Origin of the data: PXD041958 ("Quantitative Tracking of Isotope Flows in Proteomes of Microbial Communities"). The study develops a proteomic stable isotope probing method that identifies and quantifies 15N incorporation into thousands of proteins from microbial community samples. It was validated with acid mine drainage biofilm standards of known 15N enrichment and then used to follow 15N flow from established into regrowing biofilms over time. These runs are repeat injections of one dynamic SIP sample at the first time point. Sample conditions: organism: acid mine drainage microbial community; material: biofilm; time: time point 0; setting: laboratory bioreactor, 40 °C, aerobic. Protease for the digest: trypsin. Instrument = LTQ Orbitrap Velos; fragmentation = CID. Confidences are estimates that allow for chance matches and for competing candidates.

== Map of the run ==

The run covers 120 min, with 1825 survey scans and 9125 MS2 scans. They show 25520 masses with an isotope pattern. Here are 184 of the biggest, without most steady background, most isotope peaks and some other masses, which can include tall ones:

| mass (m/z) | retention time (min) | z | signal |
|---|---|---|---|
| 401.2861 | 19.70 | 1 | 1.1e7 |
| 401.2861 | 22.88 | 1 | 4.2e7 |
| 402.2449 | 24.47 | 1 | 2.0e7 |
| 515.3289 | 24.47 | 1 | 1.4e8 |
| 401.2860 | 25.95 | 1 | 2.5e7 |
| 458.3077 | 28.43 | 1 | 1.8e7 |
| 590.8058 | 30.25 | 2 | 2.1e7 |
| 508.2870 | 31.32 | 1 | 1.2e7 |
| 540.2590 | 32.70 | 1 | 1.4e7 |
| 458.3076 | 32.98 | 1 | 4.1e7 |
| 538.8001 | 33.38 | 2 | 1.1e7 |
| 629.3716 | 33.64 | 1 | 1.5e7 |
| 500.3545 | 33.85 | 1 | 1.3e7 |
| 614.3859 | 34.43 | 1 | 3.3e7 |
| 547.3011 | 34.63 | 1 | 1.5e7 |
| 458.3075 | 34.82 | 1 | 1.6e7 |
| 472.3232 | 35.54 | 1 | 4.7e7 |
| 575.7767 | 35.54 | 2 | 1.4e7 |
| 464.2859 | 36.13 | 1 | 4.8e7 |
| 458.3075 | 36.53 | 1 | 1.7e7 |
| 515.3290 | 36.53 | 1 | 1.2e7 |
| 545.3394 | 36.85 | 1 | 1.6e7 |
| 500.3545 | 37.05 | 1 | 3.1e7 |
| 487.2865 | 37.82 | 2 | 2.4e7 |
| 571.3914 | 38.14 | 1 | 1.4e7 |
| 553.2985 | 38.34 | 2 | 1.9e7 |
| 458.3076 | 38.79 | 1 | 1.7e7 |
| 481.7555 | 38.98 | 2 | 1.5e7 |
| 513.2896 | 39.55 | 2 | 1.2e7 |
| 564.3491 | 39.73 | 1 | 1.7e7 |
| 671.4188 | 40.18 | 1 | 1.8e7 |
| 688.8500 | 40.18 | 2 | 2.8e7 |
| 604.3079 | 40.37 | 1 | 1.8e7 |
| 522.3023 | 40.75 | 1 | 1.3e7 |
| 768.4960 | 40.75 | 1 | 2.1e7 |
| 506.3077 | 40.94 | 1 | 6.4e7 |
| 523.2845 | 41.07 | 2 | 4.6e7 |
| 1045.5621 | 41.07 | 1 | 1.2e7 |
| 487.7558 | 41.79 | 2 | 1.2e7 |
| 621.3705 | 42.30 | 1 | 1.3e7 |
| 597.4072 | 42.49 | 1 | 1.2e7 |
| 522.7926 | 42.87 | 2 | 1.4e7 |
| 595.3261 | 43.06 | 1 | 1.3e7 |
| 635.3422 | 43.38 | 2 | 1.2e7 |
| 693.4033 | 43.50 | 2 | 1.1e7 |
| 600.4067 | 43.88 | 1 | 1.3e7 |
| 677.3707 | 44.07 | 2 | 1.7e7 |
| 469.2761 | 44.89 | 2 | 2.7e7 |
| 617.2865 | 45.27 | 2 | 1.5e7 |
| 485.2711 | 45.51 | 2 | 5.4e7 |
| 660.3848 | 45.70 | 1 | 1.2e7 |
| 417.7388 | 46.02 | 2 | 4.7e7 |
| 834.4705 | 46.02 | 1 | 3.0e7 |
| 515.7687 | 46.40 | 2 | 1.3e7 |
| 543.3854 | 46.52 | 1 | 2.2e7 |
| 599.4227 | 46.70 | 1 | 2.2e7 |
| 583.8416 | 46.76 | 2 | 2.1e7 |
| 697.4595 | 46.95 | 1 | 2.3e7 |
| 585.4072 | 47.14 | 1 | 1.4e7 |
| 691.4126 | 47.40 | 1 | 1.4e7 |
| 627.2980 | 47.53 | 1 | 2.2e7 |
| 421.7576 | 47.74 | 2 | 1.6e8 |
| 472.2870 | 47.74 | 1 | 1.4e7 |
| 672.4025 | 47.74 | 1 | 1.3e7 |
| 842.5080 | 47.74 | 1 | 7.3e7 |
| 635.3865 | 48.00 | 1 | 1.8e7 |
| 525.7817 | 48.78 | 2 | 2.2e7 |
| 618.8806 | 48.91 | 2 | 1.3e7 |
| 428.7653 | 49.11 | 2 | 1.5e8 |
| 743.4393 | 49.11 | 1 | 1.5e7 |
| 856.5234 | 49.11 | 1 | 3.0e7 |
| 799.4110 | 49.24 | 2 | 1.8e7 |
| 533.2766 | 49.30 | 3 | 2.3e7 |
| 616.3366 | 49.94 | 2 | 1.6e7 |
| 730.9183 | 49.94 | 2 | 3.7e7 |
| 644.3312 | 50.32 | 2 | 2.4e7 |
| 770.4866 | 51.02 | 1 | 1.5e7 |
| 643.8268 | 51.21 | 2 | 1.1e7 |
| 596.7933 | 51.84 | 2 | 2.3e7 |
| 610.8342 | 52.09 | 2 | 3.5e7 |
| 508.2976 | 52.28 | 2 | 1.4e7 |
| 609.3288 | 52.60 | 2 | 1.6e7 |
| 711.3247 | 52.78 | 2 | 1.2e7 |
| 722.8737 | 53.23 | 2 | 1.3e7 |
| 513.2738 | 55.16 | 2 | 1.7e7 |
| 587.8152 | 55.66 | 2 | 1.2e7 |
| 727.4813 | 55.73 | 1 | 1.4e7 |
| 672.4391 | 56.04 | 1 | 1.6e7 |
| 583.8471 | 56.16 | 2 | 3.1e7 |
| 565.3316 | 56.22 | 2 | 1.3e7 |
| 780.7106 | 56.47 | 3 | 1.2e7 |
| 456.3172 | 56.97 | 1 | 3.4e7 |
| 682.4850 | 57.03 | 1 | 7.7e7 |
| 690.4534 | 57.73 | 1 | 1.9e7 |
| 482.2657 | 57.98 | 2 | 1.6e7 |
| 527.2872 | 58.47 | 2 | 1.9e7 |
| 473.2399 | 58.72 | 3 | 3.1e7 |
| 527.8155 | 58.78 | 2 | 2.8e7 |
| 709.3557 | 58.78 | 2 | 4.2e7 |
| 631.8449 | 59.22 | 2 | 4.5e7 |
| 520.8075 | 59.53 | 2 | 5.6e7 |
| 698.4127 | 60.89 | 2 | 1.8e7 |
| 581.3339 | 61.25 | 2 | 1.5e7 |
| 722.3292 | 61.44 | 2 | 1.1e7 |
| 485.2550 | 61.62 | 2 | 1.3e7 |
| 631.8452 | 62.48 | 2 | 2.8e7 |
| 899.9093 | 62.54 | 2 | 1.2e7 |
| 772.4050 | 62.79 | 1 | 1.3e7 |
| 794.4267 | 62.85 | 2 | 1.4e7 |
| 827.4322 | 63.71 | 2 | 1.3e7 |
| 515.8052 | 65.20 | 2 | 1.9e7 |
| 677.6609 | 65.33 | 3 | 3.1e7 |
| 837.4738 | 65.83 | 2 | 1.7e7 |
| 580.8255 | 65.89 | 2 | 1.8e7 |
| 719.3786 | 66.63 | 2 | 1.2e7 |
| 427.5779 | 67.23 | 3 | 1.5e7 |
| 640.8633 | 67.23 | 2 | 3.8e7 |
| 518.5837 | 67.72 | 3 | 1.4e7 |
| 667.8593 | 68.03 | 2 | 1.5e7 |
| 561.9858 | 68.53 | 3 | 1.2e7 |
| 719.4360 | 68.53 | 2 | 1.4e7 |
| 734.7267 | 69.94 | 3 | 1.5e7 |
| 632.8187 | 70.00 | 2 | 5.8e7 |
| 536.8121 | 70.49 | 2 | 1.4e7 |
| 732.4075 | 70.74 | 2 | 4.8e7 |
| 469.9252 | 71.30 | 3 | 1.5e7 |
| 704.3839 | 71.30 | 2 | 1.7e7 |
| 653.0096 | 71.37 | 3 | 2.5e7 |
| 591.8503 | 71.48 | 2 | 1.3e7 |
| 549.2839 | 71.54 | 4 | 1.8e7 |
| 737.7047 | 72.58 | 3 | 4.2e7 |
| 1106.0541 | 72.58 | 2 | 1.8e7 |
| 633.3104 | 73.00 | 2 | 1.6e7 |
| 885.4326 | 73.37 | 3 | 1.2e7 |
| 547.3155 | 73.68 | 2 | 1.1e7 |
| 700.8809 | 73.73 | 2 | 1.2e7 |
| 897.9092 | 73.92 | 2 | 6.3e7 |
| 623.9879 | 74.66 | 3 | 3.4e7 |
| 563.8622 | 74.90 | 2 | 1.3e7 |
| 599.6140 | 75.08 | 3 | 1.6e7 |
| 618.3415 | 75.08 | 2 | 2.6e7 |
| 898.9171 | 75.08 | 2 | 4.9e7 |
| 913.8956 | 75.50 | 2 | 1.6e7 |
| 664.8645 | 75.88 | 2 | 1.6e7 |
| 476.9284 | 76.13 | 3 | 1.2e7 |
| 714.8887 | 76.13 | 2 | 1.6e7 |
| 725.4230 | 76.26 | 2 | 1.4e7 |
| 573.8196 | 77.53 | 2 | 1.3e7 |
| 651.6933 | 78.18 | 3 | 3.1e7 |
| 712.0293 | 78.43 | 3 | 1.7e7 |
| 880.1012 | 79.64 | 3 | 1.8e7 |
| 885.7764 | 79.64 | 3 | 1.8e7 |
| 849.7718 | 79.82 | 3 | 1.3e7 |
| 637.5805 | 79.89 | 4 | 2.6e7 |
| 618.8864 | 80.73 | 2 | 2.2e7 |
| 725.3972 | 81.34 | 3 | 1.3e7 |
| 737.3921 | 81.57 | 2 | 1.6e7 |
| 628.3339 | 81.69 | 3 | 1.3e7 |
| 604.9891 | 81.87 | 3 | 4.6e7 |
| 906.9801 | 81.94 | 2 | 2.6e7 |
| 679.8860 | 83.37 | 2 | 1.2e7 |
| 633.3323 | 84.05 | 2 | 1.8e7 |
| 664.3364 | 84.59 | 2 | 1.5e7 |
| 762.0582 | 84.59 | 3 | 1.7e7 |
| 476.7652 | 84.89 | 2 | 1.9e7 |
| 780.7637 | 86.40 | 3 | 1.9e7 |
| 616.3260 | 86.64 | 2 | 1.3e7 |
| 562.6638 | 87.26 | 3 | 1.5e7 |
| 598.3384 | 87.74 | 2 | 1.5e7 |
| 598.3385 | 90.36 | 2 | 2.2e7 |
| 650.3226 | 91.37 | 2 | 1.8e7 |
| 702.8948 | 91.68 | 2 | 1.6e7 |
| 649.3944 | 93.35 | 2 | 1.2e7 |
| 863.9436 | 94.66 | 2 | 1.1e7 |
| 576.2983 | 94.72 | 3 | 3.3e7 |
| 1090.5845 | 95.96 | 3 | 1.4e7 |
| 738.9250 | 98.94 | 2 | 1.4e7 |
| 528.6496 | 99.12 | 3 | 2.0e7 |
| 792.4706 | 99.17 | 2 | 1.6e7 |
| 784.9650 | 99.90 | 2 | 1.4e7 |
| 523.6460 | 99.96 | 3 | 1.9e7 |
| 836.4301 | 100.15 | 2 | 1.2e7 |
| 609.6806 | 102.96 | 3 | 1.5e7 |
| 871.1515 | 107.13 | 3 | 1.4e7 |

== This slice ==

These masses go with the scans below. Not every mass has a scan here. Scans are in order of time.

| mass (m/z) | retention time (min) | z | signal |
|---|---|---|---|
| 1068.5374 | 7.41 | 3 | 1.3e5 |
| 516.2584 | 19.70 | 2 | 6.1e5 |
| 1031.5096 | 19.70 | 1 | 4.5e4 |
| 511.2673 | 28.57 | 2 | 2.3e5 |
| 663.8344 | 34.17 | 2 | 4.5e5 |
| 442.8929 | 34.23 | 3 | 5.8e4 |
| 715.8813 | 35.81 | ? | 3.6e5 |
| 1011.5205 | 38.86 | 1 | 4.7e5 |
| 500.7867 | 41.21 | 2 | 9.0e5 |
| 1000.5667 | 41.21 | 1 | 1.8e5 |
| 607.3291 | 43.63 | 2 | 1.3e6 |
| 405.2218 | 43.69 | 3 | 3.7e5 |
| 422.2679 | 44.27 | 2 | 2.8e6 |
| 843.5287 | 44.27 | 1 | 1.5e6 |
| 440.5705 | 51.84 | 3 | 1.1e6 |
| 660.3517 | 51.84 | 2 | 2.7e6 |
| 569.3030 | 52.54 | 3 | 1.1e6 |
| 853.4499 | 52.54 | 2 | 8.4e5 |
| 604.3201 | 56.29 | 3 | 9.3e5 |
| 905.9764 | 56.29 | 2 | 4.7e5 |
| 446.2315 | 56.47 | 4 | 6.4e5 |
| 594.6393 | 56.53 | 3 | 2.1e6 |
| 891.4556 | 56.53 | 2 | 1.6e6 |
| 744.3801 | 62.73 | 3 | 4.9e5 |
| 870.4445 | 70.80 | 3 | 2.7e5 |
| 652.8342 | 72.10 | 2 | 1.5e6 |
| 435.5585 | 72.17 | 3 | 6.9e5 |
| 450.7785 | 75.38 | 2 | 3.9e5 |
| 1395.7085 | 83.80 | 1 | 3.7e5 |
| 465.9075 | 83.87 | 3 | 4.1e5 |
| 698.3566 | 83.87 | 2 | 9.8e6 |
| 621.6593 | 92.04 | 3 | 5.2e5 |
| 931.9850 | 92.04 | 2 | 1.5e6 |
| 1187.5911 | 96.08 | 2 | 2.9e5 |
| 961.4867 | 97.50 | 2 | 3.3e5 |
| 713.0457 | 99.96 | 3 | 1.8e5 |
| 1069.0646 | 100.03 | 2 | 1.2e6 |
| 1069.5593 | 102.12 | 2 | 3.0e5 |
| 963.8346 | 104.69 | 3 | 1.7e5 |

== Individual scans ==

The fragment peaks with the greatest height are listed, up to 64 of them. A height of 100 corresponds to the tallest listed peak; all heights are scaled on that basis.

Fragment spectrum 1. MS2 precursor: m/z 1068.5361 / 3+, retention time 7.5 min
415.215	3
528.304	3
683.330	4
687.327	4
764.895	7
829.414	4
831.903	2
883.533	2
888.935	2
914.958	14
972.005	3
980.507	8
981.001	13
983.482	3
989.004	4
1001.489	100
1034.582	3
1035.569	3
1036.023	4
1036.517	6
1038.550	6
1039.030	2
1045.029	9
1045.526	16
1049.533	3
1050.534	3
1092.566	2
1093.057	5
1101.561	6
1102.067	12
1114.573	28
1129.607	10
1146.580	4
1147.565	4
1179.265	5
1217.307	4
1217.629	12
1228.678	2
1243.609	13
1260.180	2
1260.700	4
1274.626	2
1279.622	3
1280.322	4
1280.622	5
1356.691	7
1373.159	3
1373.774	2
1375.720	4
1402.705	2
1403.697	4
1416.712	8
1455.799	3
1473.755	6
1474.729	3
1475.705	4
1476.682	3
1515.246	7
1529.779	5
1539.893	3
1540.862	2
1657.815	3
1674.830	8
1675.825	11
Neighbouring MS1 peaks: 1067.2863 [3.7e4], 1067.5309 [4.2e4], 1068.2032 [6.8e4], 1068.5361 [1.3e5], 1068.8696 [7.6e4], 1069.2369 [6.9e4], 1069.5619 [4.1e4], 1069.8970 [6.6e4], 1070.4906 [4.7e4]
Ions assigned: 1001.489: y9+, 1114.573: y10+, 1243.609: y11+, 1356.691: y12+, 764.895: y14++, 687.327: b7+, 1146.580: b11+, 1274.626: b12+, 1403.697: b13+, 1474.729: b14+, 1674.830: b16+, 983.482: y9-H2O+, 1657.815: b16-NH3+, 415.215: TALE internal, 1675.825: b16+ M+1
Rank 1: SNLDSGIFQALQEASITALELPDSDLDALR isolated at M+1 (50%) or SNLDSGIFQ(deam)ALQEASITALELPDSDLDALR (20%) or SNLDSGIFQALQ(deam)EASITALELPDSDLDALR (20%)

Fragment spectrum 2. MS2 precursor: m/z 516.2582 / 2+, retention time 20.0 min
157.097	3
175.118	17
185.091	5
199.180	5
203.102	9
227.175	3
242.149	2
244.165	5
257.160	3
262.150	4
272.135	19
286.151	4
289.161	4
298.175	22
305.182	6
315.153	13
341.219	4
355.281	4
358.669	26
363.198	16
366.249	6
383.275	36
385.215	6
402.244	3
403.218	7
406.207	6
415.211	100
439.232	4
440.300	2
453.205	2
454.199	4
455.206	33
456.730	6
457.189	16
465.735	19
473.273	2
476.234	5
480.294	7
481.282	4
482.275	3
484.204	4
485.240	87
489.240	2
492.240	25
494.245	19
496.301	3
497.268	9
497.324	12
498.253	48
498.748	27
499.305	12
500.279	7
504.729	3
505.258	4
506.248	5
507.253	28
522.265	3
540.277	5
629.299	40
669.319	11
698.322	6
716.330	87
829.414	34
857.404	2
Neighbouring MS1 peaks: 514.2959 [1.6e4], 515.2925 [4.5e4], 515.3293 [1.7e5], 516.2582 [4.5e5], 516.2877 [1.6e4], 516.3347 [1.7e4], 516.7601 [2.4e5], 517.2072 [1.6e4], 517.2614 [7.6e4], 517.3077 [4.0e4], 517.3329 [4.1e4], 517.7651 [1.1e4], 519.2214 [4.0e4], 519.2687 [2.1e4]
Ions assigned: 175.118: y1+, 262.150: y2+, 363.198: y3+, 492.240: y4+, 629.299: y5+, 315.153: y5++, 716.330: y6+, 358.669: y6++, 829.414: y7+, 415.211: y7++, 465.735: y8++, 203.102: b2+, 403.218: b4+, 540.277: b5+, 669.319: b6+, 857.404: b8+, 698.322: y6-H2O+, 406.207: y7-H2O++, 456.730: y8-H2O++, 185.091: b2-H2O+, 298.175: b3-H2O+, 522.265: b5-H2O+, 507.253: prec-H2O++, 439.232: TISH internal
Rank 1: TTISHETSR (99%)

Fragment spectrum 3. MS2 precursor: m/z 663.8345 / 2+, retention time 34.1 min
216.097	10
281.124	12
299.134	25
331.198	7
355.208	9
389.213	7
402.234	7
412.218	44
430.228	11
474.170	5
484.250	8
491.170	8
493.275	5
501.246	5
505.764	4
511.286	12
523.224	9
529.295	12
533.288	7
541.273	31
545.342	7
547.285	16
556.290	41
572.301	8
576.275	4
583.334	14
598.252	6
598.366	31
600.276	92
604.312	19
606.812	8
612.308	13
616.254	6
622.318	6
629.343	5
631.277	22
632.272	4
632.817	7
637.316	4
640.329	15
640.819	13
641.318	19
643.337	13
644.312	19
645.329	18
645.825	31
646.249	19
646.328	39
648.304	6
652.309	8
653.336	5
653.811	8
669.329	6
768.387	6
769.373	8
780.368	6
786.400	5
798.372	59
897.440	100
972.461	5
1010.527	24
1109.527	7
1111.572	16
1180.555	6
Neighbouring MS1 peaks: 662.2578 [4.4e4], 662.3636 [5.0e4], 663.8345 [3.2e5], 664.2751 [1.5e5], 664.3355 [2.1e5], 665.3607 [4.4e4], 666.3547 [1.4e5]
Ions assigned: 355.208: y3+, 484.250: y4+, 541.273: y5+, 612.308: y6+, 669.329: y7+, 798.372: y8+, 897.440: y9+, 1010.527: y10+, 505.764: y10++, 1111.572: y11+, 556.290: y11++, 606.812: y12++, 216.097: b2+, 430.228: b4+, 529.295: b5+, 786.400: b8+, 972.461: b10+, 1109.527: b11+, 1180.555: b12+, 652.309: y7-NH3+, 780.368: y8-H2O+, 547.285: y11-H2O++, 299.134: b3-H2O+, 412.218: b4-H2O+, 511.286: b5-H2O+, 640.329: b6-H2O+, 641.318: b6-NH3+, 768.387: b8-H2O+, 769.373: b8-NH3+, 402.234: a4+
Rank 1: NTTIVEGAGEHAK (99%)

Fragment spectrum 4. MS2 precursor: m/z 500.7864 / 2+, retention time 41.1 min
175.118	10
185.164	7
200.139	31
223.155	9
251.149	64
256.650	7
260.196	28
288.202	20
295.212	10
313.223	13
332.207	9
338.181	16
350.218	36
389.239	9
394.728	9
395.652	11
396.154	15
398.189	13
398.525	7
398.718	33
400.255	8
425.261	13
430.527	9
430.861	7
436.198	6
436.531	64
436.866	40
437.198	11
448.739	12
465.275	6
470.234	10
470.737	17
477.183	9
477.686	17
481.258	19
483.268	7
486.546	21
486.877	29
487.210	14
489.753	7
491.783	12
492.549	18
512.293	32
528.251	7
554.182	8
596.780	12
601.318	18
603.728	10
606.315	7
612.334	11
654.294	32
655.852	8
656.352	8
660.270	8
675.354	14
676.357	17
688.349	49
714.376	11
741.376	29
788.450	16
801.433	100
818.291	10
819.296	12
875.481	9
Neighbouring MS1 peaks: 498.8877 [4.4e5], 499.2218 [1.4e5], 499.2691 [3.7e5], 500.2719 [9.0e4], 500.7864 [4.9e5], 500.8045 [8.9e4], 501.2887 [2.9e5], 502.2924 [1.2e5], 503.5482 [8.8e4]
Ions assigned: 260.196: y2+, 389.239: y3+, 601.318: y5+, 688.349: y6+, 801.433: y7+, 200.139: b2+, 313.223: b3+, 400.255: b4+, 612.334: b6+, 741.376: b7+, 295.212: b3-H2O+, 491.783: prec-H2O++
Rank 1: AKLSPDELK (99%)

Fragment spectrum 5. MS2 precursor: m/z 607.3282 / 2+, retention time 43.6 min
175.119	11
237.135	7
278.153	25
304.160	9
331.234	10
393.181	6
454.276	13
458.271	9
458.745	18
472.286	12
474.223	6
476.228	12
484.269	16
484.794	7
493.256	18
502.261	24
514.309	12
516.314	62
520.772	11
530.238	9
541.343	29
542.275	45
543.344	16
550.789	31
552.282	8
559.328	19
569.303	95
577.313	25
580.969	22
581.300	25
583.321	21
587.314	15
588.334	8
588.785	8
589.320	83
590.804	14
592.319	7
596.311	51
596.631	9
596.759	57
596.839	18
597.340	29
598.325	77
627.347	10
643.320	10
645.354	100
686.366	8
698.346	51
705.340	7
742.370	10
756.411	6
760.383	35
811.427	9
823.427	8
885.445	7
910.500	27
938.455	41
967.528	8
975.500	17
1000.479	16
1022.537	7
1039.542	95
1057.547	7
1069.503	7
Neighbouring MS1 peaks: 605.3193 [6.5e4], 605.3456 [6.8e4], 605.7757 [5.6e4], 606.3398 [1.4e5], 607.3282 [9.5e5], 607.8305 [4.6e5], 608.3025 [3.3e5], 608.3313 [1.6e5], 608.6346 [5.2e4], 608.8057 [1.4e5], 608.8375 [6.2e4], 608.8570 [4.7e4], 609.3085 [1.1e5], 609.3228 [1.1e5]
Ions assigned: 175.119: y1+, 304.160: y2+, 516.314: y4+, 645.354: y5+, 760.383: y6+, 458.745: y7++, 502.261: y8++, 550.789: y9++, 454.276: b4+, 569.303: b5+, 698.346: b6+, 811.427: b7+, 910.500: b8+, 1039.542: b9+, 627.347: y5-H2O+, 742.370: y6-H2O+, 493.256: y8-H2O++, 542.275: y9-NH3++, 552.282: b5-NH3+, 598.325: prec-H2O++
Rank 1: IPSRDELVER (99%)

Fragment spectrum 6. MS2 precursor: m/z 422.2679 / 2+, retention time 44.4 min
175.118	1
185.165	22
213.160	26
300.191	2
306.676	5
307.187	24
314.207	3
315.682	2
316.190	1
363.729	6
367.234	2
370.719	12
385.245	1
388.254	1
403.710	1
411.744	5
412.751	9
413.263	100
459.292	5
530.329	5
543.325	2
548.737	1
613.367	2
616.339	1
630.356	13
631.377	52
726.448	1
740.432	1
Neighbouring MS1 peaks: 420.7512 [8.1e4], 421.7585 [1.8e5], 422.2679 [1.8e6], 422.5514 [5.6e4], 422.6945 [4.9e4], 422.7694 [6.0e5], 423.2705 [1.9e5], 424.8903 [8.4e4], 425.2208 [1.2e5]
Ions assigned: 388.254: y3+, 459.292: y4+, 530.329: y5+, 631.377: y6+, 316.190: y6++, 213.160: b2+, 314.207: b3+, 385.245: b4+, 613.367: y6-H2O+, 307.187: y6-H2O++, 726.448: y7-H2O+, 363.729: y7-H2O++, 367.234: b4-H2O+, 185.165: a2+, 413.263: prec-H2O++
Rank 1: VLTAAQLK (98%)

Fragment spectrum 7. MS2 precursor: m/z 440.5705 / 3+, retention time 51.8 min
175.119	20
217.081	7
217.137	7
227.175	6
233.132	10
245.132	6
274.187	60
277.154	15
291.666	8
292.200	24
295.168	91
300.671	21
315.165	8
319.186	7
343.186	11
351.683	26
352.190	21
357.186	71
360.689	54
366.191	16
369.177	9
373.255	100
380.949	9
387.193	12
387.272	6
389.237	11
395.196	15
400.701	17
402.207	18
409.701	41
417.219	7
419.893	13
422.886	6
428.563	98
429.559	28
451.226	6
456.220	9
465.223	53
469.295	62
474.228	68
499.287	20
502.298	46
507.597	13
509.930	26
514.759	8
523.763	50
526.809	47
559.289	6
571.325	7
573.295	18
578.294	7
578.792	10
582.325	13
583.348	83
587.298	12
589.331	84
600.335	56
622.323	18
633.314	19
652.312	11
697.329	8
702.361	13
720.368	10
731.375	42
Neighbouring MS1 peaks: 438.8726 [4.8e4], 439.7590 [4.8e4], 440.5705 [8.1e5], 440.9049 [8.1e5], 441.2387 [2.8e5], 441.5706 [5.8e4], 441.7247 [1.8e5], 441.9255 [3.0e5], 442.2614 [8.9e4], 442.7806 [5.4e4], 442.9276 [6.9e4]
Ions assigned: 175.119: y1+, 274.187: y2+, 373.255: y3+, 502.298: y4+, 589.331: y5+, 295.168: y5++, 720.368: y6+, 360.689: y6++, 499.287: b4+, 600.335: b5+, 300.671: b5++, 731.375: b6+, 366.191: b6++, 474.228: b8++, 523.763: b9++, 573.295: b10++, 571.325: y5-H2O+, 702.361: y6-H2O+, 351.683: y6-H2O++, 402.207: y7-H2O++, 587.298: y10-H2O++, 369.177: b3-NH3+, 582.325: b5-H2O+, 291.666: b5-H2O++, 357.186: b6-H2O++, 400.701: b7-H2O++, 465.223: b8-H2O++, 514.759: b9-H2O++, 217.081: SE internal
Rank 1: KQELTMSEVVR (99%)

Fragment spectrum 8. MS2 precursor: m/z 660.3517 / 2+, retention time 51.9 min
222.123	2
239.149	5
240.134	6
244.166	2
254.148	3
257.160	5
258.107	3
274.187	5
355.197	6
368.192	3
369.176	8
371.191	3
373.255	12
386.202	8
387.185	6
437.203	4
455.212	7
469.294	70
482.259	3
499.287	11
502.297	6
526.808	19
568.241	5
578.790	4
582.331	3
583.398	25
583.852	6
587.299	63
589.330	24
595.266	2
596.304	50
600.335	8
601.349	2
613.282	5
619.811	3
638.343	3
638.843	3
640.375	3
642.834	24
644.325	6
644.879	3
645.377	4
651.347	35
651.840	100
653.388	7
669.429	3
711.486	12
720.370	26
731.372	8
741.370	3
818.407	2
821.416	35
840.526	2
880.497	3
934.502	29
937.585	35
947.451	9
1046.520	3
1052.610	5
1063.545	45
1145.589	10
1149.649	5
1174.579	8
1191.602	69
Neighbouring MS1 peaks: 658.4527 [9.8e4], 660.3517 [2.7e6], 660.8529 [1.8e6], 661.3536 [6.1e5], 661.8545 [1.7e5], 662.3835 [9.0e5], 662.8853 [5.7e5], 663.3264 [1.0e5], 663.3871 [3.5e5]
Same neutral mass as scan 7, in a different charge state and at about the same time. Recurring here: that scan's b4+, b5+, b6+, y2+, y3+, y4+, y5+ and y6+.
Ions assigned: 274.187: y2+, 373.255: y3+, 502.297: y4+, 589.330: y5+, 720.370: y6+, 821.416: y7+, 934.502: y8+, 1063.545: y9+, 1191.602: y10+, 596.304: y10++, 257.160: b2+, 386.202: b3+, 499.287: b4+, 600.335: b5+, 731.372: b6+, 818.407: b7+, 947.451: b8+, 1046.520: b9+, 1145.589: b10+, 1174.579: y10-NH3+, 587.299: y10-H2O++, 239.149: b2-H2O+, 240.134: b2-NH3+, 368.192: b3-H2O+, 369.176: b3-NH3+, 482.259: b4-NH3+, 651.347: prec-H2O++, 651.840: prec-NH3++, 258.107: QE internal, 371.191: QEL internal
Rank 1: KQELTMSEVVR (99%)

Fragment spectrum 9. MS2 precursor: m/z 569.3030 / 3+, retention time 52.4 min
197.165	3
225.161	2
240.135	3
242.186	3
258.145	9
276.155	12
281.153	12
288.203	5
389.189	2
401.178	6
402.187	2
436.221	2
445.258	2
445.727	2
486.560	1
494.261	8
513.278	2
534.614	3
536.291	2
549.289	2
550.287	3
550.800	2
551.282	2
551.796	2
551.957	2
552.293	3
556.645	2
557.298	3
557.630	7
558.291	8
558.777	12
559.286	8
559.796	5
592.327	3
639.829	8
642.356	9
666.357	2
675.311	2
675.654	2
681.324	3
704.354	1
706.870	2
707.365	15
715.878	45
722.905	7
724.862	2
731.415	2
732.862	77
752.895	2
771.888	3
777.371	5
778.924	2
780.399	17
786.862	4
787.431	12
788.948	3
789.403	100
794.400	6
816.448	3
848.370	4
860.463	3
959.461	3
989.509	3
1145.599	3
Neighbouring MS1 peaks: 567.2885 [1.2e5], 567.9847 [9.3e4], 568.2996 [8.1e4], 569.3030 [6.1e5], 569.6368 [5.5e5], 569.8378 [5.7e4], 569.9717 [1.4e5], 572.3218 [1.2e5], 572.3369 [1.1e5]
Ions assigned: 276.155: y2+, 281.153: y4++, 777.371: y6+, 389.189: y6++, 445.727: y7++, 639.829: y11++, 704.354: y12++, 732.862: y13++, 789.403: y14++, 242.186: b2+, 258.145: b5++, 816.448: b8+, 1145.599: b11+, 715.878: b13++, 780.399: b14++, 225.161: b2-NH3+, 642.356: b12-H2O++, 706.870: b13-H2O++, 707.365: b13-NH3++, 771.888: b14-NH3++, 401.178: DRE internal
Rank 1: KIGQ(deam)SLSTLTDREEK (98%)

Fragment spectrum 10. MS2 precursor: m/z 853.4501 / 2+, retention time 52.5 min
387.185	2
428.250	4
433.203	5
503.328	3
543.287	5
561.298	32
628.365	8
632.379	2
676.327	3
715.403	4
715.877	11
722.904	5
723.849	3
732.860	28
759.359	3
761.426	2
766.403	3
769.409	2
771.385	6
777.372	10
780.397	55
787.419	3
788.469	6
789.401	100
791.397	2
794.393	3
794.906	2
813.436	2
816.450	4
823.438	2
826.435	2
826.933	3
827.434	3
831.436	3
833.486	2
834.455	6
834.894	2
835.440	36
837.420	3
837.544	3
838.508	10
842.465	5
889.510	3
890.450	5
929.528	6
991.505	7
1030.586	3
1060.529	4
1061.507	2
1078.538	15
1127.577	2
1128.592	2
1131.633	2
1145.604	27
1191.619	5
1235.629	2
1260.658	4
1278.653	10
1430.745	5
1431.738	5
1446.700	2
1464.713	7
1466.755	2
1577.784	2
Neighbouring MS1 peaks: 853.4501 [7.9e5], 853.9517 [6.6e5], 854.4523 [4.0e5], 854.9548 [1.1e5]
The same neutral mass as scan 9, at another charge and at about the same time. Recurring here: that scan's b8+, b11+, b13++, b14++, y6+, y13++ and y14++.
Ions assigned: 561.298: y4+, 676.327: y5+, 777.372: y6+, 890.450: y7+, 991.505: y8+, 1078.538: y9+, 1191.619: y10+, 1278.653: y11+, 1464.713: y13+, 732.860: y13++, 1577.784: y14+, 789.401: y14++, 428.250: b4+, 628.365: b6+, 715.403: b7+, 816.450: b8+, 929.528: b9+, 1030.586: b10+, 1145.604: b11+, 1430.745: b13+, 715.877: b13++, 780.397: b14++, 387.185: y3-H2O+, 543.287: y4-H2O+, 759.359: y6-H2O+, 1060.529: y9-H2O+, 1061.507: y9-NH3+, 1446.700: y13-H2O+, 723.849: y13-H2O++, 771.385: b14-H2O++, 1431.738: b13+ M+1
Rank 1: KIGQ(deam)SLSTLTDREEK (98%)

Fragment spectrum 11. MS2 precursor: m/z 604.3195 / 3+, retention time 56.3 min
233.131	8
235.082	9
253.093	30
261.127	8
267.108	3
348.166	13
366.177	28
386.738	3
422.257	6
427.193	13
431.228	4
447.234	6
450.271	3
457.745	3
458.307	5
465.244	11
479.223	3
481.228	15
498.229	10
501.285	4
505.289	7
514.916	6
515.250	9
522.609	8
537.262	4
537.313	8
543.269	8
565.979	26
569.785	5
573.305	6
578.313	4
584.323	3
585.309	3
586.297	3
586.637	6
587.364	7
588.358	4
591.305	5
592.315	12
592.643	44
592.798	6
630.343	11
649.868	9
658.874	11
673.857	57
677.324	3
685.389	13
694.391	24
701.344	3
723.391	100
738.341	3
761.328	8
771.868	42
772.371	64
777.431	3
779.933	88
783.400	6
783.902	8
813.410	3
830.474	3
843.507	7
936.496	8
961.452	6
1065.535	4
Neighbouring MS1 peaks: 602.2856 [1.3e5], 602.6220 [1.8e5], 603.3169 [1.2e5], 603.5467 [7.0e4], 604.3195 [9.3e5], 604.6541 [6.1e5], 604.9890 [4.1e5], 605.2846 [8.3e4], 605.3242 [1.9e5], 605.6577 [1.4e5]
Ions assigned: 458.307: y4+, 386.738: y7++, 843.507: y8+, 422.257: y8++, 537.313: y10++, 630.343: y12++, 673.857: y13++, 723.391: y14++, 779.933: y15++, 565.979: y16+++, 253.093: b2+, 366.177: b3+, 465.244: b4+, 738.341: b7+, 677.324: b13++, 235.082: b2-H2O+, 348.166: b3-H2O+, 447.234: b4-H2O+
Rank 1: DHLVSGEMVAGKEVAIR (99%)

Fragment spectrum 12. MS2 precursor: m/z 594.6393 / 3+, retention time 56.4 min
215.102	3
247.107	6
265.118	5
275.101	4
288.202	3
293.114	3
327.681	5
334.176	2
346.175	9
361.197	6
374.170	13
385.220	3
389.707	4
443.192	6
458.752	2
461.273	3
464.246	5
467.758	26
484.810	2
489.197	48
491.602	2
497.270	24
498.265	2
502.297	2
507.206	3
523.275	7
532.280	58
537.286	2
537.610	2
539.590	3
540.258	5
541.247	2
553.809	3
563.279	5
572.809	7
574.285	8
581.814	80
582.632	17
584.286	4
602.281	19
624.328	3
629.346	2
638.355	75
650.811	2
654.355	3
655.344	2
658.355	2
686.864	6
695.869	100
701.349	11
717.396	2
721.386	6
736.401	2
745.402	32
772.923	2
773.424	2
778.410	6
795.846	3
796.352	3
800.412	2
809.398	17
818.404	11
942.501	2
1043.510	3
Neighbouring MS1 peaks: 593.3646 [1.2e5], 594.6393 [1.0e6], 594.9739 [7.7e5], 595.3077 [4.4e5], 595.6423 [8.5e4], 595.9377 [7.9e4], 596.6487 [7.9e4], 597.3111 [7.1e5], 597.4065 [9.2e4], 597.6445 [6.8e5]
Ions assigned: 461.273: y4+, 721.386: y6+, 361.197: y6++, 778.410: y7+, 389.707: y7++, 467.758: y8++, 532.280: y9++, 581.814: y10++, 638.355: y11++, 695.869: y12++, 464.246: y12+++, 745.402: y13++, 497.270: y13+++, 293.114: b2+, 507.206: b4+, 818.404: b14++, 523.275: y9-H2O++, 572.809: y10-H2O++, 629.346: y11-H2O++, 686.864: y12-H2O++, 736.401: y13-H2O++, 275.101: b2-H2O+, 374.170: b3-H2O+, 489.197: b4-H2O+, 602.281: b5-H2O+, 701.349: b6-H2O+, 1043.510: b9-H2O+, 809.398: b14-H2O++, 265.118: a2+, 215.102: VD internal, 385.220: VER internal
Rank 1: EYVDLVERGPYGKQ(deam)K (95%)

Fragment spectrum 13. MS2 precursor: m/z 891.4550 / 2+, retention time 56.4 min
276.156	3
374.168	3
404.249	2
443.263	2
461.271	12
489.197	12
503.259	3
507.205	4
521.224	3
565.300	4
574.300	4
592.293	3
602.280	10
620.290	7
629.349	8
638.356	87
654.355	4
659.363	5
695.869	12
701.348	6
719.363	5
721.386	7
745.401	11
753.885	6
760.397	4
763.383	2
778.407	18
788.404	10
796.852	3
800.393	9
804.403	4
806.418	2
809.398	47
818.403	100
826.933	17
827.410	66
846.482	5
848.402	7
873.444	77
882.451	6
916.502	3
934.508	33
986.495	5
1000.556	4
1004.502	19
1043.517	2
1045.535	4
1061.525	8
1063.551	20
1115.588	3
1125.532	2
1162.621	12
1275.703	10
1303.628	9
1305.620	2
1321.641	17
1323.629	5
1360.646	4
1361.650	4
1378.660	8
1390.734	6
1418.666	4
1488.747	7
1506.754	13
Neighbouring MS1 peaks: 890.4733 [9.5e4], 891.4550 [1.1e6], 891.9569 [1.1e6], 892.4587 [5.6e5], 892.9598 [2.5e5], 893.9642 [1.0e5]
Same neutral mass as scan 12, in a different charge state and at about the same time. Shared peaks include that scan's b4+, b14++, y4+, y6+, y7+, y11++, y12++ and y13++.
Ions assigned: 276.156: y2+, 404.249: y3+, 461.271: y4+, 721.386: y6+, 778.407: y7+, 934.508: y8+, 1063.551: y9+, 1162.621: y10+, 1275.703: y11+, 638.356: y11++, 1390.734: y12+, 695.869: y12++, 745.401: y13++, 826.933: y14++, 507.205: b4+, 620.290: b5+, 719.363: b6+, 848.402: b7+, 1004.502: b8+, 1061.525: b9+, 1321.641: b11+, 1378.660: b12+, 1506.754: b13+, 753.885: b13++, 818.403: b14++, 443.263: y4-H2O+, 1045.535: y9-H2O+, 629.349: y11-H2O++, 374.168: b3-H2O+, 489.197: b4-H2O+, 602.280: b5-H2O+, 701.348: b6-H2O+, 986.495: b8-H2O+, 1043.517: b9-H2O+, 1303.628: b11-H2O+, 1360.646: b12-H2O+, 1488.747: b13-H2O+, 809.398: b14-H2O++, 592.293: a5+, 882.451: prec-H2O++, 1361.650: b12-H2O+ M+1
Rank 1: EYVDLVERGPYGKQ(deam)K (99%)

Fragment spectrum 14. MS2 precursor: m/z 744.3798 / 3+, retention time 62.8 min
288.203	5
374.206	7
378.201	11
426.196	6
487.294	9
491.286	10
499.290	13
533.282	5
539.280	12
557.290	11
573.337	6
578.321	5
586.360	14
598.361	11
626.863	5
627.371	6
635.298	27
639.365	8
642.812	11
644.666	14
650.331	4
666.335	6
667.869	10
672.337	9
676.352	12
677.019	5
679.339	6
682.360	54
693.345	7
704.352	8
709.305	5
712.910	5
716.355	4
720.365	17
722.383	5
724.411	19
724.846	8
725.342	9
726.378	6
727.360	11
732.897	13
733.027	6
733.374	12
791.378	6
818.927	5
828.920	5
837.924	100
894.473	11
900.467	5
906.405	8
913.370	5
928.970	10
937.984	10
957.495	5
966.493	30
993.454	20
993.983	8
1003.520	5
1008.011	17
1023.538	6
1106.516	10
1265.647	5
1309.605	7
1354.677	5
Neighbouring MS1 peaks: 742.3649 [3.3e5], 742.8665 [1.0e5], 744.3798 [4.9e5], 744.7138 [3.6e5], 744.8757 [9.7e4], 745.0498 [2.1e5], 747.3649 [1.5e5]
Ions assigned: 837.924: y15++, 894.473: y16++, 937.984: y17++, 966.493: y18++, 644.666: y18+++, 682.360: y19+++, 557.290: b6+, 928.970: b18++, 1265.647: y11-NH3+, 828.920: y15-H2O++, 957.495: y18-H2O++, 426.196: b5-H2O+, 539.280: b6-H2O+, 693.345: b8-H2O+
Rank 1: ADIGSLPGHTTVHEDVLNEVK (90%)

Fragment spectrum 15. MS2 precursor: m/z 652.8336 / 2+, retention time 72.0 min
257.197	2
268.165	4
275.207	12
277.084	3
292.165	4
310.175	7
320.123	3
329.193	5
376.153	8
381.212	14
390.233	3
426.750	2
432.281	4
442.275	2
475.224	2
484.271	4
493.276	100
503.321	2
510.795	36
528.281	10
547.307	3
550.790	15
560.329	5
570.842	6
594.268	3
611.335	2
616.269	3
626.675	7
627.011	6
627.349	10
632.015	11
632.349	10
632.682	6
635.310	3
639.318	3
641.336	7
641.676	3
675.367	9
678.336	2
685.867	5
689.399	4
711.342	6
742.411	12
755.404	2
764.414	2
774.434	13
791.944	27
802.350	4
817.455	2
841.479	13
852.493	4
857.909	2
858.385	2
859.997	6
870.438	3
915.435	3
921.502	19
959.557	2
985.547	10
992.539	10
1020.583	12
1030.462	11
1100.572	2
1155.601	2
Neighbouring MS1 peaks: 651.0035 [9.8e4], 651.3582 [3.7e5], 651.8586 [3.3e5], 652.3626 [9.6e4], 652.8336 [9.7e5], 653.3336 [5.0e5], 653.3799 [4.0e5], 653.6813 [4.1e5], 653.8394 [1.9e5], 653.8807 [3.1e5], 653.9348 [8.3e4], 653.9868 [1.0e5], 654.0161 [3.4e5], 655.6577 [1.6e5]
Ions assigned: 275.207: y2+, 390.233: y3+, 503.321: y4+, 689.399: y5+, 817.455: y6+, 985.547: y8+, 493.276: y8++, 1100.572: y9+, 550.790: y9++, 320.123: b3+, 616.269: b6+, 802.350: b7+, 915.435: b8+, 1030.462: b9+, 257.197: y2-H2O+, 484.271: y8-H2O++, 711.342: PAQWID internal
Rank 1: GFDPAQWIDKK (99%)

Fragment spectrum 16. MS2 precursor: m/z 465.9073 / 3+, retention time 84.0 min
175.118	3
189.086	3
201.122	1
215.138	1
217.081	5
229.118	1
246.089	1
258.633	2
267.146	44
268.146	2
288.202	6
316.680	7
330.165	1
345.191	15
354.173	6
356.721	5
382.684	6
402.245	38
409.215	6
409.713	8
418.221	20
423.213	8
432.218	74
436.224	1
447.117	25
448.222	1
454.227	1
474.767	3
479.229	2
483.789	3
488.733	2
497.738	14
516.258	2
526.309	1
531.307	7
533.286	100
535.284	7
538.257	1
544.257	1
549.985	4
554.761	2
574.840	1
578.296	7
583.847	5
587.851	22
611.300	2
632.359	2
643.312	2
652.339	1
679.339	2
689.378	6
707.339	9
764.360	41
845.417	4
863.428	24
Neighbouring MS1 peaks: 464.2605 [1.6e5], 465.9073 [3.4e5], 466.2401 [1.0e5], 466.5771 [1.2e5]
Ions assigned: 175.118: y1+, 288.202: y2+, 402.245: y3+, 533.286: y4+, 267.146: y4++, 632.359: y5+, 316.680: y5++, 689.378: y6+, 345.191: y6++, 409.713: y7++, 479.229: b4+, 578.296: b5+, 707.339: b6+, 764.360: b7+, 863.428: b8+, 516.258: y4-NH3+, 258.633: y4-NH3++, 845.417: b8-H2O+, 201.122: VE-CO internal, 229.118: VE internal, 246.089: MN internal
Rank 1: APYFVEGVMNLR (98%)

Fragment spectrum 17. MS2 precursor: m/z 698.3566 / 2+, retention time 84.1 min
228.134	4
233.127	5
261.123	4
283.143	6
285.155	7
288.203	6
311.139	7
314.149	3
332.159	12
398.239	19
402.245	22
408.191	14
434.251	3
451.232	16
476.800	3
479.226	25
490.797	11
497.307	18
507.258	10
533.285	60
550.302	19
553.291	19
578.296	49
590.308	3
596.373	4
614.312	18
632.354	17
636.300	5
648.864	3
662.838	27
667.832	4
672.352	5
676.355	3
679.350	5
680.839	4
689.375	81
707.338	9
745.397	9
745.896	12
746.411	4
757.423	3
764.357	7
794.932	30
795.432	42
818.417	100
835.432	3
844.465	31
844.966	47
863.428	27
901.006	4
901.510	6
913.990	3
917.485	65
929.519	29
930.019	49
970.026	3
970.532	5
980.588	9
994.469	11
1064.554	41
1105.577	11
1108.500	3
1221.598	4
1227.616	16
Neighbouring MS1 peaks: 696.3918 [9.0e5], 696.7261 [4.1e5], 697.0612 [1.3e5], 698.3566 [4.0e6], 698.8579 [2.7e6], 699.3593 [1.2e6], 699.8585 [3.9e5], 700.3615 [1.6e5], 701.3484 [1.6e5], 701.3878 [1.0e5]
The same neutral mass as scan 16, at another charge and at about the same time. Shared peaks include that scan's b6+, b7+, b8+, y2+, y3+, y4+, y5+ and y6+.
Ions assigned: 288.203: y2+, 402.245: y3+, 533.285: y4+, 632.354: y5+, 689.375: y6+, 818.417: y7+, 917.485: y8+, 1064.554: y9+, 1227.616: y10+, 614.312: y10++, 662.838: y11++, 332.159: b3+, 479.226: b4+, 578.296: b5+, 707.338: b6+, 764.357: b7+, 863.428: b8+, 994.469: b9+, 1221.598: b11+, 672.352: y6-NH3+, 314.149: b3-H2O+, 451.232: a4+, 550.302: a5+, 835.432: a8+, 228.134: NL internal, 233.127: PY-CO internal, 261.123: PY internal, 283.143: YF-CO internal, 311.139: YF internal, 408.191: PYF internal, 507.258: PYFV internal, 636.300: PYFVE internal
Rank 1: APYFVEGVMNLR (99%)

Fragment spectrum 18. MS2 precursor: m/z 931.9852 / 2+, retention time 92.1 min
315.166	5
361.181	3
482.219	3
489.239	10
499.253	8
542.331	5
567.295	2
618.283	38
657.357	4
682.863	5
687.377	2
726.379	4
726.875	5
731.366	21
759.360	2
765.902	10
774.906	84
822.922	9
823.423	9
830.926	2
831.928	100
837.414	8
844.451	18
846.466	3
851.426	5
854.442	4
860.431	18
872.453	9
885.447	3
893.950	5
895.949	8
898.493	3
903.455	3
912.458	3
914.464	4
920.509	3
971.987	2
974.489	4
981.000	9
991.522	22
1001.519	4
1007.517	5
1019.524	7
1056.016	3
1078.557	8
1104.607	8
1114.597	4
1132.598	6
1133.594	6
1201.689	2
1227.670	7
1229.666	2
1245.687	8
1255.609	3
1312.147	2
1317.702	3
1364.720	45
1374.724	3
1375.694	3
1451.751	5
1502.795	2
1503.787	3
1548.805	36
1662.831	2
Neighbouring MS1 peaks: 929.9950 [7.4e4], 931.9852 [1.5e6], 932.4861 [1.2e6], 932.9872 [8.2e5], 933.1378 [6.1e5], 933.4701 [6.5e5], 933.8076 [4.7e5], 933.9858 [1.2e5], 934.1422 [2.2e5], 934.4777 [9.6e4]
Ions assigned: 361.181: y3+, 489.239: y4+, 618.283: y5+, 731.366: y6+, 844.451: y7+, 991.522: y8+, 1104.607: y9+, 1364.720: y11+, 682.863: y11++, 1451.751: y12+, 726.379: y12++, 1548.805: y13+, 774.906: y13++, 1662.831: y14+, 831.928: y14++, 315.166: b3+, 499.253: b5+, 759.360: b7+, 872.453: b8+, 1019.524: b9+, 1132.598: b10+, 1245.687: b11+, 1374.724: b12+, 1502.795: b13+, 974.489: y8-NH3+, 765.902: y13-H2O++, 822.922: y14-H2O++, 823.423: y14-NH3++, 482.219: b5-NH3+, 854.442: b8-H2O+, 1001.519: b9-H2O+, 1114.597: b10-H2O+, 1227.670: b11-H2O+, 726.875: y12++ M+1, 1133.594: b10+ M+1, 1503.787: b13+ M+1
Rank 1: SINPSPYLFLIEQGER (99%)

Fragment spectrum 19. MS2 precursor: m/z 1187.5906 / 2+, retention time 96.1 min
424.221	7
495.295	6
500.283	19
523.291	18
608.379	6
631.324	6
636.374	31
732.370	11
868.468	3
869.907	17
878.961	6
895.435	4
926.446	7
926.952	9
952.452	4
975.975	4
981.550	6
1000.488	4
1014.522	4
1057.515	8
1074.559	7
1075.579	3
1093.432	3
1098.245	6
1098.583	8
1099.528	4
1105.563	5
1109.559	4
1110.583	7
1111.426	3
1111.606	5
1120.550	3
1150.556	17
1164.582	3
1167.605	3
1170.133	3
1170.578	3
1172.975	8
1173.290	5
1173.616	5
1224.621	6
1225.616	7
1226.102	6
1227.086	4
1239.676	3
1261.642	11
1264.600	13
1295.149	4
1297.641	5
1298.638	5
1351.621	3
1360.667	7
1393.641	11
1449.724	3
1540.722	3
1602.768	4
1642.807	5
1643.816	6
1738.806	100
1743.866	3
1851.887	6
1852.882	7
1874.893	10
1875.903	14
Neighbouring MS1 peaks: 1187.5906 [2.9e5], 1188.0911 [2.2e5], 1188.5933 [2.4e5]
Ions assigned: 500.283: y4+, 631.324: y5+, 732.370: y6+, 895.435: y7+, 952.452: y8+, 1150.556: y10+, 1264.600: y11+, 1393.641: y12+, 1540.722: y13+, 1738.806: y15+, 869.907: y15++, 1851.887: y16+, 926.446: y16++, 975.975: y17++, 1057.515: y18++, 424.221: b3+, 523.291: b4+, 636.374: b5+, 981.550: b8+, 1110.583: b9+, 1224.621: b10+, 1642.807: b14+, 1743.866: b15+, 1874.893: b16+, 495.295: a4+, 608.379: a5+, 926.952: y16++ M+1, 1225.616: b10+ M+1, 1643.816: b14+ M+1, 1852.882: y16+ M+1, 1875.903: b16+ M+1
Rank 1: FIYVIPTFQ(deam)NPTGYTMPVER (99%)

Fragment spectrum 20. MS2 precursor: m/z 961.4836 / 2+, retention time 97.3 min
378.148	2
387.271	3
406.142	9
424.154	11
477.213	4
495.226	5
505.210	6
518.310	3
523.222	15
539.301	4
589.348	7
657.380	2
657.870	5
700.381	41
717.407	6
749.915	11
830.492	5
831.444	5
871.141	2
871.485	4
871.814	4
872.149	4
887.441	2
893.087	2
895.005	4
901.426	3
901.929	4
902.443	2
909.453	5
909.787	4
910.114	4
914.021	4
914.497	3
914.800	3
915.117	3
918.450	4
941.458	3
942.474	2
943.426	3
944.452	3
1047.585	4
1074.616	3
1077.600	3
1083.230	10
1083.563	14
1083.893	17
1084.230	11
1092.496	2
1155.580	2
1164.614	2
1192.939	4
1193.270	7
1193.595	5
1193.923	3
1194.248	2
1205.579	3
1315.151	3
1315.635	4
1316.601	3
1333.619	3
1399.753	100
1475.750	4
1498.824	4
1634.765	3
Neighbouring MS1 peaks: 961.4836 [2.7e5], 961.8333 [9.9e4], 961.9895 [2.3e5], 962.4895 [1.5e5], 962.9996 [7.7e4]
Ions assigned: 387.271: y3+, 518.310: y4+, 589.348: y5+, 717.407: y6+, 830.492: y7+, 1074.616: y9+, 1399.753: y12+, 700.381: y12++, 1498.824: y13+, 749.915: y13++, 831.444: y14++, 424.154: b3+, 523.222: b4+, 1205.579: b10+, 1333.619: b11+, 1634.765: b14+, 406.142: b3-H2O+, 505.210: b4-H2O+, 943.426: b8-H2O+, 1316.601: b11-NH3+, 495.226: a4+
Rank 1: EMYVPNNIMLQAMVLR (99%)

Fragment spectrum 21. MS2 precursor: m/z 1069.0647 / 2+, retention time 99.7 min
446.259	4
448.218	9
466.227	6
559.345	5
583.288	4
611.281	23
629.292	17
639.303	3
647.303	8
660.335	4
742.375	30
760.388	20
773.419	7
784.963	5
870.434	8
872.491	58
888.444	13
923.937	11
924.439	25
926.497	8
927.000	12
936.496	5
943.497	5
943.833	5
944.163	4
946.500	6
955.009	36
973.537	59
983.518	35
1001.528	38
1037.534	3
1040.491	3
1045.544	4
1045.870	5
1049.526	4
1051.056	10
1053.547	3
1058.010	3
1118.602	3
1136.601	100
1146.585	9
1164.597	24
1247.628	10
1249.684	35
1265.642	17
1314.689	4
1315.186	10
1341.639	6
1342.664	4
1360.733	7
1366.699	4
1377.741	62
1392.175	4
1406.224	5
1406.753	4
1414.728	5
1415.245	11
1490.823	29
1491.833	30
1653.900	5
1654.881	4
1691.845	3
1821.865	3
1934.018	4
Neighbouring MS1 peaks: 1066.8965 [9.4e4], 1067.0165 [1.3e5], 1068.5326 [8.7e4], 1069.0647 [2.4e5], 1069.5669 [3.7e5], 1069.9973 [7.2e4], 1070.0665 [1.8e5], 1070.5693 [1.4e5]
Ions assigned: 446.259: y4+, 559.345: y5+, 872.491: y8+, 973.537: y9+, 1136.601: y10+, 1249.684: y11+, 1377.741: y12+, 1490.823: y13+, 1653.900: y14+, 926.497: y16++, 955.009: y17++, 647.303: b6+, 760.388: b7+, 888.444: b8+, 1001.528: b9+, 1164.597: b10+, 1265.642: b11+, 1934.018: b17+, 1118.602: y10-H2O+, 1360.733: y12-NH3+, 946.500: y17-NH3++, 466.227: b5-H2O+, 629.292: b6-H2O+, 742.375: b7-H2O+, 870.434: b8-H2O+, 983.518: b9-H2O+, 1146.585: b10-H2O+, 1247.628: b11-H2O+, 927.000: y16++ M+1, 1491.833: y13+ M+1
Rank 1: EVGPTYIQIYTPCILEIGK (99%)

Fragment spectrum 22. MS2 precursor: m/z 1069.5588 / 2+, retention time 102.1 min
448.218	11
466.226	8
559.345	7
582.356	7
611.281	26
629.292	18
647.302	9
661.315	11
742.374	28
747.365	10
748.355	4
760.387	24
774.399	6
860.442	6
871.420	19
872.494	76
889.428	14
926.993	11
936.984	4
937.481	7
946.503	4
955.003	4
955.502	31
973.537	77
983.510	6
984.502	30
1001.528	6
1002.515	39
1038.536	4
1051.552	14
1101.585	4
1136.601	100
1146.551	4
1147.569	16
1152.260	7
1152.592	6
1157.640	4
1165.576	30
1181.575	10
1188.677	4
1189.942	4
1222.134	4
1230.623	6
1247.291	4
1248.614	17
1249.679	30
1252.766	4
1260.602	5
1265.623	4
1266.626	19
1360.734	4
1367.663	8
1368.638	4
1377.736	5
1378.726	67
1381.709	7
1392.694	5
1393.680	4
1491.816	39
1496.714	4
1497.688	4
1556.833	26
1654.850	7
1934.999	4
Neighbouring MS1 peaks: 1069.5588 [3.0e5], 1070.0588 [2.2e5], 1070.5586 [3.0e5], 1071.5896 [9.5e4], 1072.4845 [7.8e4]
Relative to scan 21, the neutral mass is about 0.99 Da heavier. Recurring here: that scan's b6+, b7+, y5+, y8+, y9+, y10+ and y11+. Shifted by that mass: that scan's b8+ to 889.428, b9+ to 1002.515, b10+ to 1165.576, b11+ to 1266.626, y12+ to 1378.726.
Ions assigned: 559.345: y5+, 872.494: y8+, 973.537: y9+, 1136.601: y10+, 1249.679: y11+, 1378.726: y12+, 1491.816: y13+, 926.993: y16++, 955.502: y17++, 647.302: b6+, 760.387: b7+, 889.428: b8+, 1002.515: b9+, 1165.576: b10+, 1266.626: b11+, 946.503: y17-H2O++, 466.226: b5-H2O+, 629.292: b6-H2O+, 742.374: b7-H2O+, 871.420: b8-H2O+, 984.502: b9-H2O+, 1147.569: b10-H2O+, 1248.614: b11-H2O+
Rank 1: EVGPTYIQ(deam)IYTPCILEIGK (99%)

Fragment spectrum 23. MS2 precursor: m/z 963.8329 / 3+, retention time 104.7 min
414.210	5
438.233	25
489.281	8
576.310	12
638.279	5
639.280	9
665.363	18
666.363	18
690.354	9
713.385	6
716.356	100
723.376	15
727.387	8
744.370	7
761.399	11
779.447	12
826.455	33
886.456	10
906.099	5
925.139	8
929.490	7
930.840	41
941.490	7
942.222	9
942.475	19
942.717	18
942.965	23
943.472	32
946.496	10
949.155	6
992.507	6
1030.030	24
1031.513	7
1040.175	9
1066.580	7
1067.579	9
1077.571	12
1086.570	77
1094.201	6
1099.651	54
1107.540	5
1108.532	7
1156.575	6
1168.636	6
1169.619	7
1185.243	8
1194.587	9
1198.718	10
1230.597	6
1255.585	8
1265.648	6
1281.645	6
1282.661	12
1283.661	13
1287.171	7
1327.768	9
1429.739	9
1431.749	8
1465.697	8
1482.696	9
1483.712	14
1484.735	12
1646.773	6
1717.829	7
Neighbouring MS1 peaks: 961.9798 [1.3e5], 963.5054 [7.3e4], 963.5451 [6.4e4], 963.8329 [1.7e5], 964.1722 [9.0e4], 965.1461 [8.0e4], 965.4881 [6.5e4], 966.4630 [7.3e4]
Ions assigned: 716.356: y6+, 886.456: y8+, 943.472: y9+, 1287.171: y24++, 929.490: b17++, 1030.030: b20++, 1086.570: b21++, 992.507: b19-H2O++, 1077.571: b21-H2O++
Rank 1: NTVIIMTSNIASDIIRDSGGLPESEVR isolated at M+2 (60%)

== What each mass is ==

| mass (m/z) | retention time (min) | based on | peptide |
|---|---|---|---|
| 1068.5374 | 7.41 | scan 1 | SNLDSGIFQALQEASITALELPDSDLDALR isolated at M+1 (uncertain) |
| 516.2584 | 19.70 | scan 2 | TTISHETSR |
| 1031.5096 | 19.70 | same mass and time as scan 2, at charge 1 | TTISHETSR |
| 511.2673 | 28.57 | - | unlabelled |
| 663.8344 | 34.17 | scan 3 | NTTIVEGAGEHAK |
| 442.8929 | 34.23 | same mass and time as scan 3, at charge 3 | NTTIVEGAGEHAK |
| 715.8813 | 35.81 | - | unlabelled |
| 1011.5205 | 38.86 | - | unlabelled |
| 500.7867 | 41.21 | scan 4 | AKLSPDELK |
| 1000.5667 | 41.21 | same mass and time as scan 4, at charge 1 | AKLSPDELK |
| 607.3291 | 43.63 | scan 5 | IPSRDELVER |
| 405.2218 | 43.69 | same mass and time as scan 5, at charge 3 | IPSRDELVER |
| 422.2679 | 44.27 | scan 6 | VLTAAQLK |
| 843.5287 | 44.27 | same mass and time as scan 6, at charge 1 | VLTAAQLK |
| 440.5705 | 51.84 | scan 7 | KQELTMSEVVR |
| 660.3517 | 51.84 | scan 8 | KQELTMSEVVR |
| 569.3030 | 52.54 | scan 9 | KIGQ(deam)SLSTLTDREEK |
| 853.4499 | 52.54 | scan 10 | KIGQ(deam)SLSTLTDREEK |
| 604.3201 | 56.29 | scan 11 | DHLVSGEMVAGKEVAIR |
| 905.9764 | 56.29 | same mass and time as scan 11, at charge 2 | DHLVSGEMVAGKEVAIR |
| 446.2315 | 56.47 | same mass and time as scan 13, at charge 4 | EYVDLVERGPYGKQ(deam)K |
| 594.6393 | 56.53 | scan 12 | EYVDLVERGPYGKQ(deam)K |
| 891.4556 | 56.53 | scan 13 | EYVDLVERGPYGKQ(deam)K |
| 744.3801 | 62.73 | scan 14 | ADIGSLPGHTTVHEDVLNEVK |
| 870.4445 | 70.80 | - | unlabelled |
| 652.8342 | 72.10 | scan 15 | GFDPAQWIDKK |
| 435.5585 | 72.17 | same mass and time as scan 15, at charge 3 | GFDPAQWIDKK |
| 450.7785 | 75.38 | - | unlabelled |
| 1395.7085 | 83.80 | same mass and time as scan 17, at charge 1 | APYFVEGVMNLR |
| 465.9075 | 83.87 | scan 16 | APYFVEGVMNLR |
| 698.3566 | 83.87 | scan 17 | APYFVEGVMNLR |
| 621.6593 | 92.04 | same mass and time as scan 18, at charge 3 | SINPSPYLFLIEQGER |
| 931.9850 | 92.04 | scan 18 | SINPSPYLFLIEQGER |
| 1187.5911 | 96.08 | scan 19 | FIYVIPTFQ(deam)NPTGYTMPVER |
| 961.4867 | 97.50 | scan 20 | EMYVPNNIMLQAMVLR |
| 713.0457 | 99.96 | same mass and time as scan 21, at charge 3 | EVGPTYIQIYTPCILEIGK |
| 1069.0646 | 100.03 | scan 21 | EVGPTYIQIYTPCILEIGK |
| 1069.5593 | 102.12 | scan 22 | EVGPTYIQ(deam)IYTPCILEIGK |
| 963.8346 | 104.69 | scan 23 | NTVIIMTSNIASDIIRDSGGLPESEVR isolated at M+2 (uncertain) |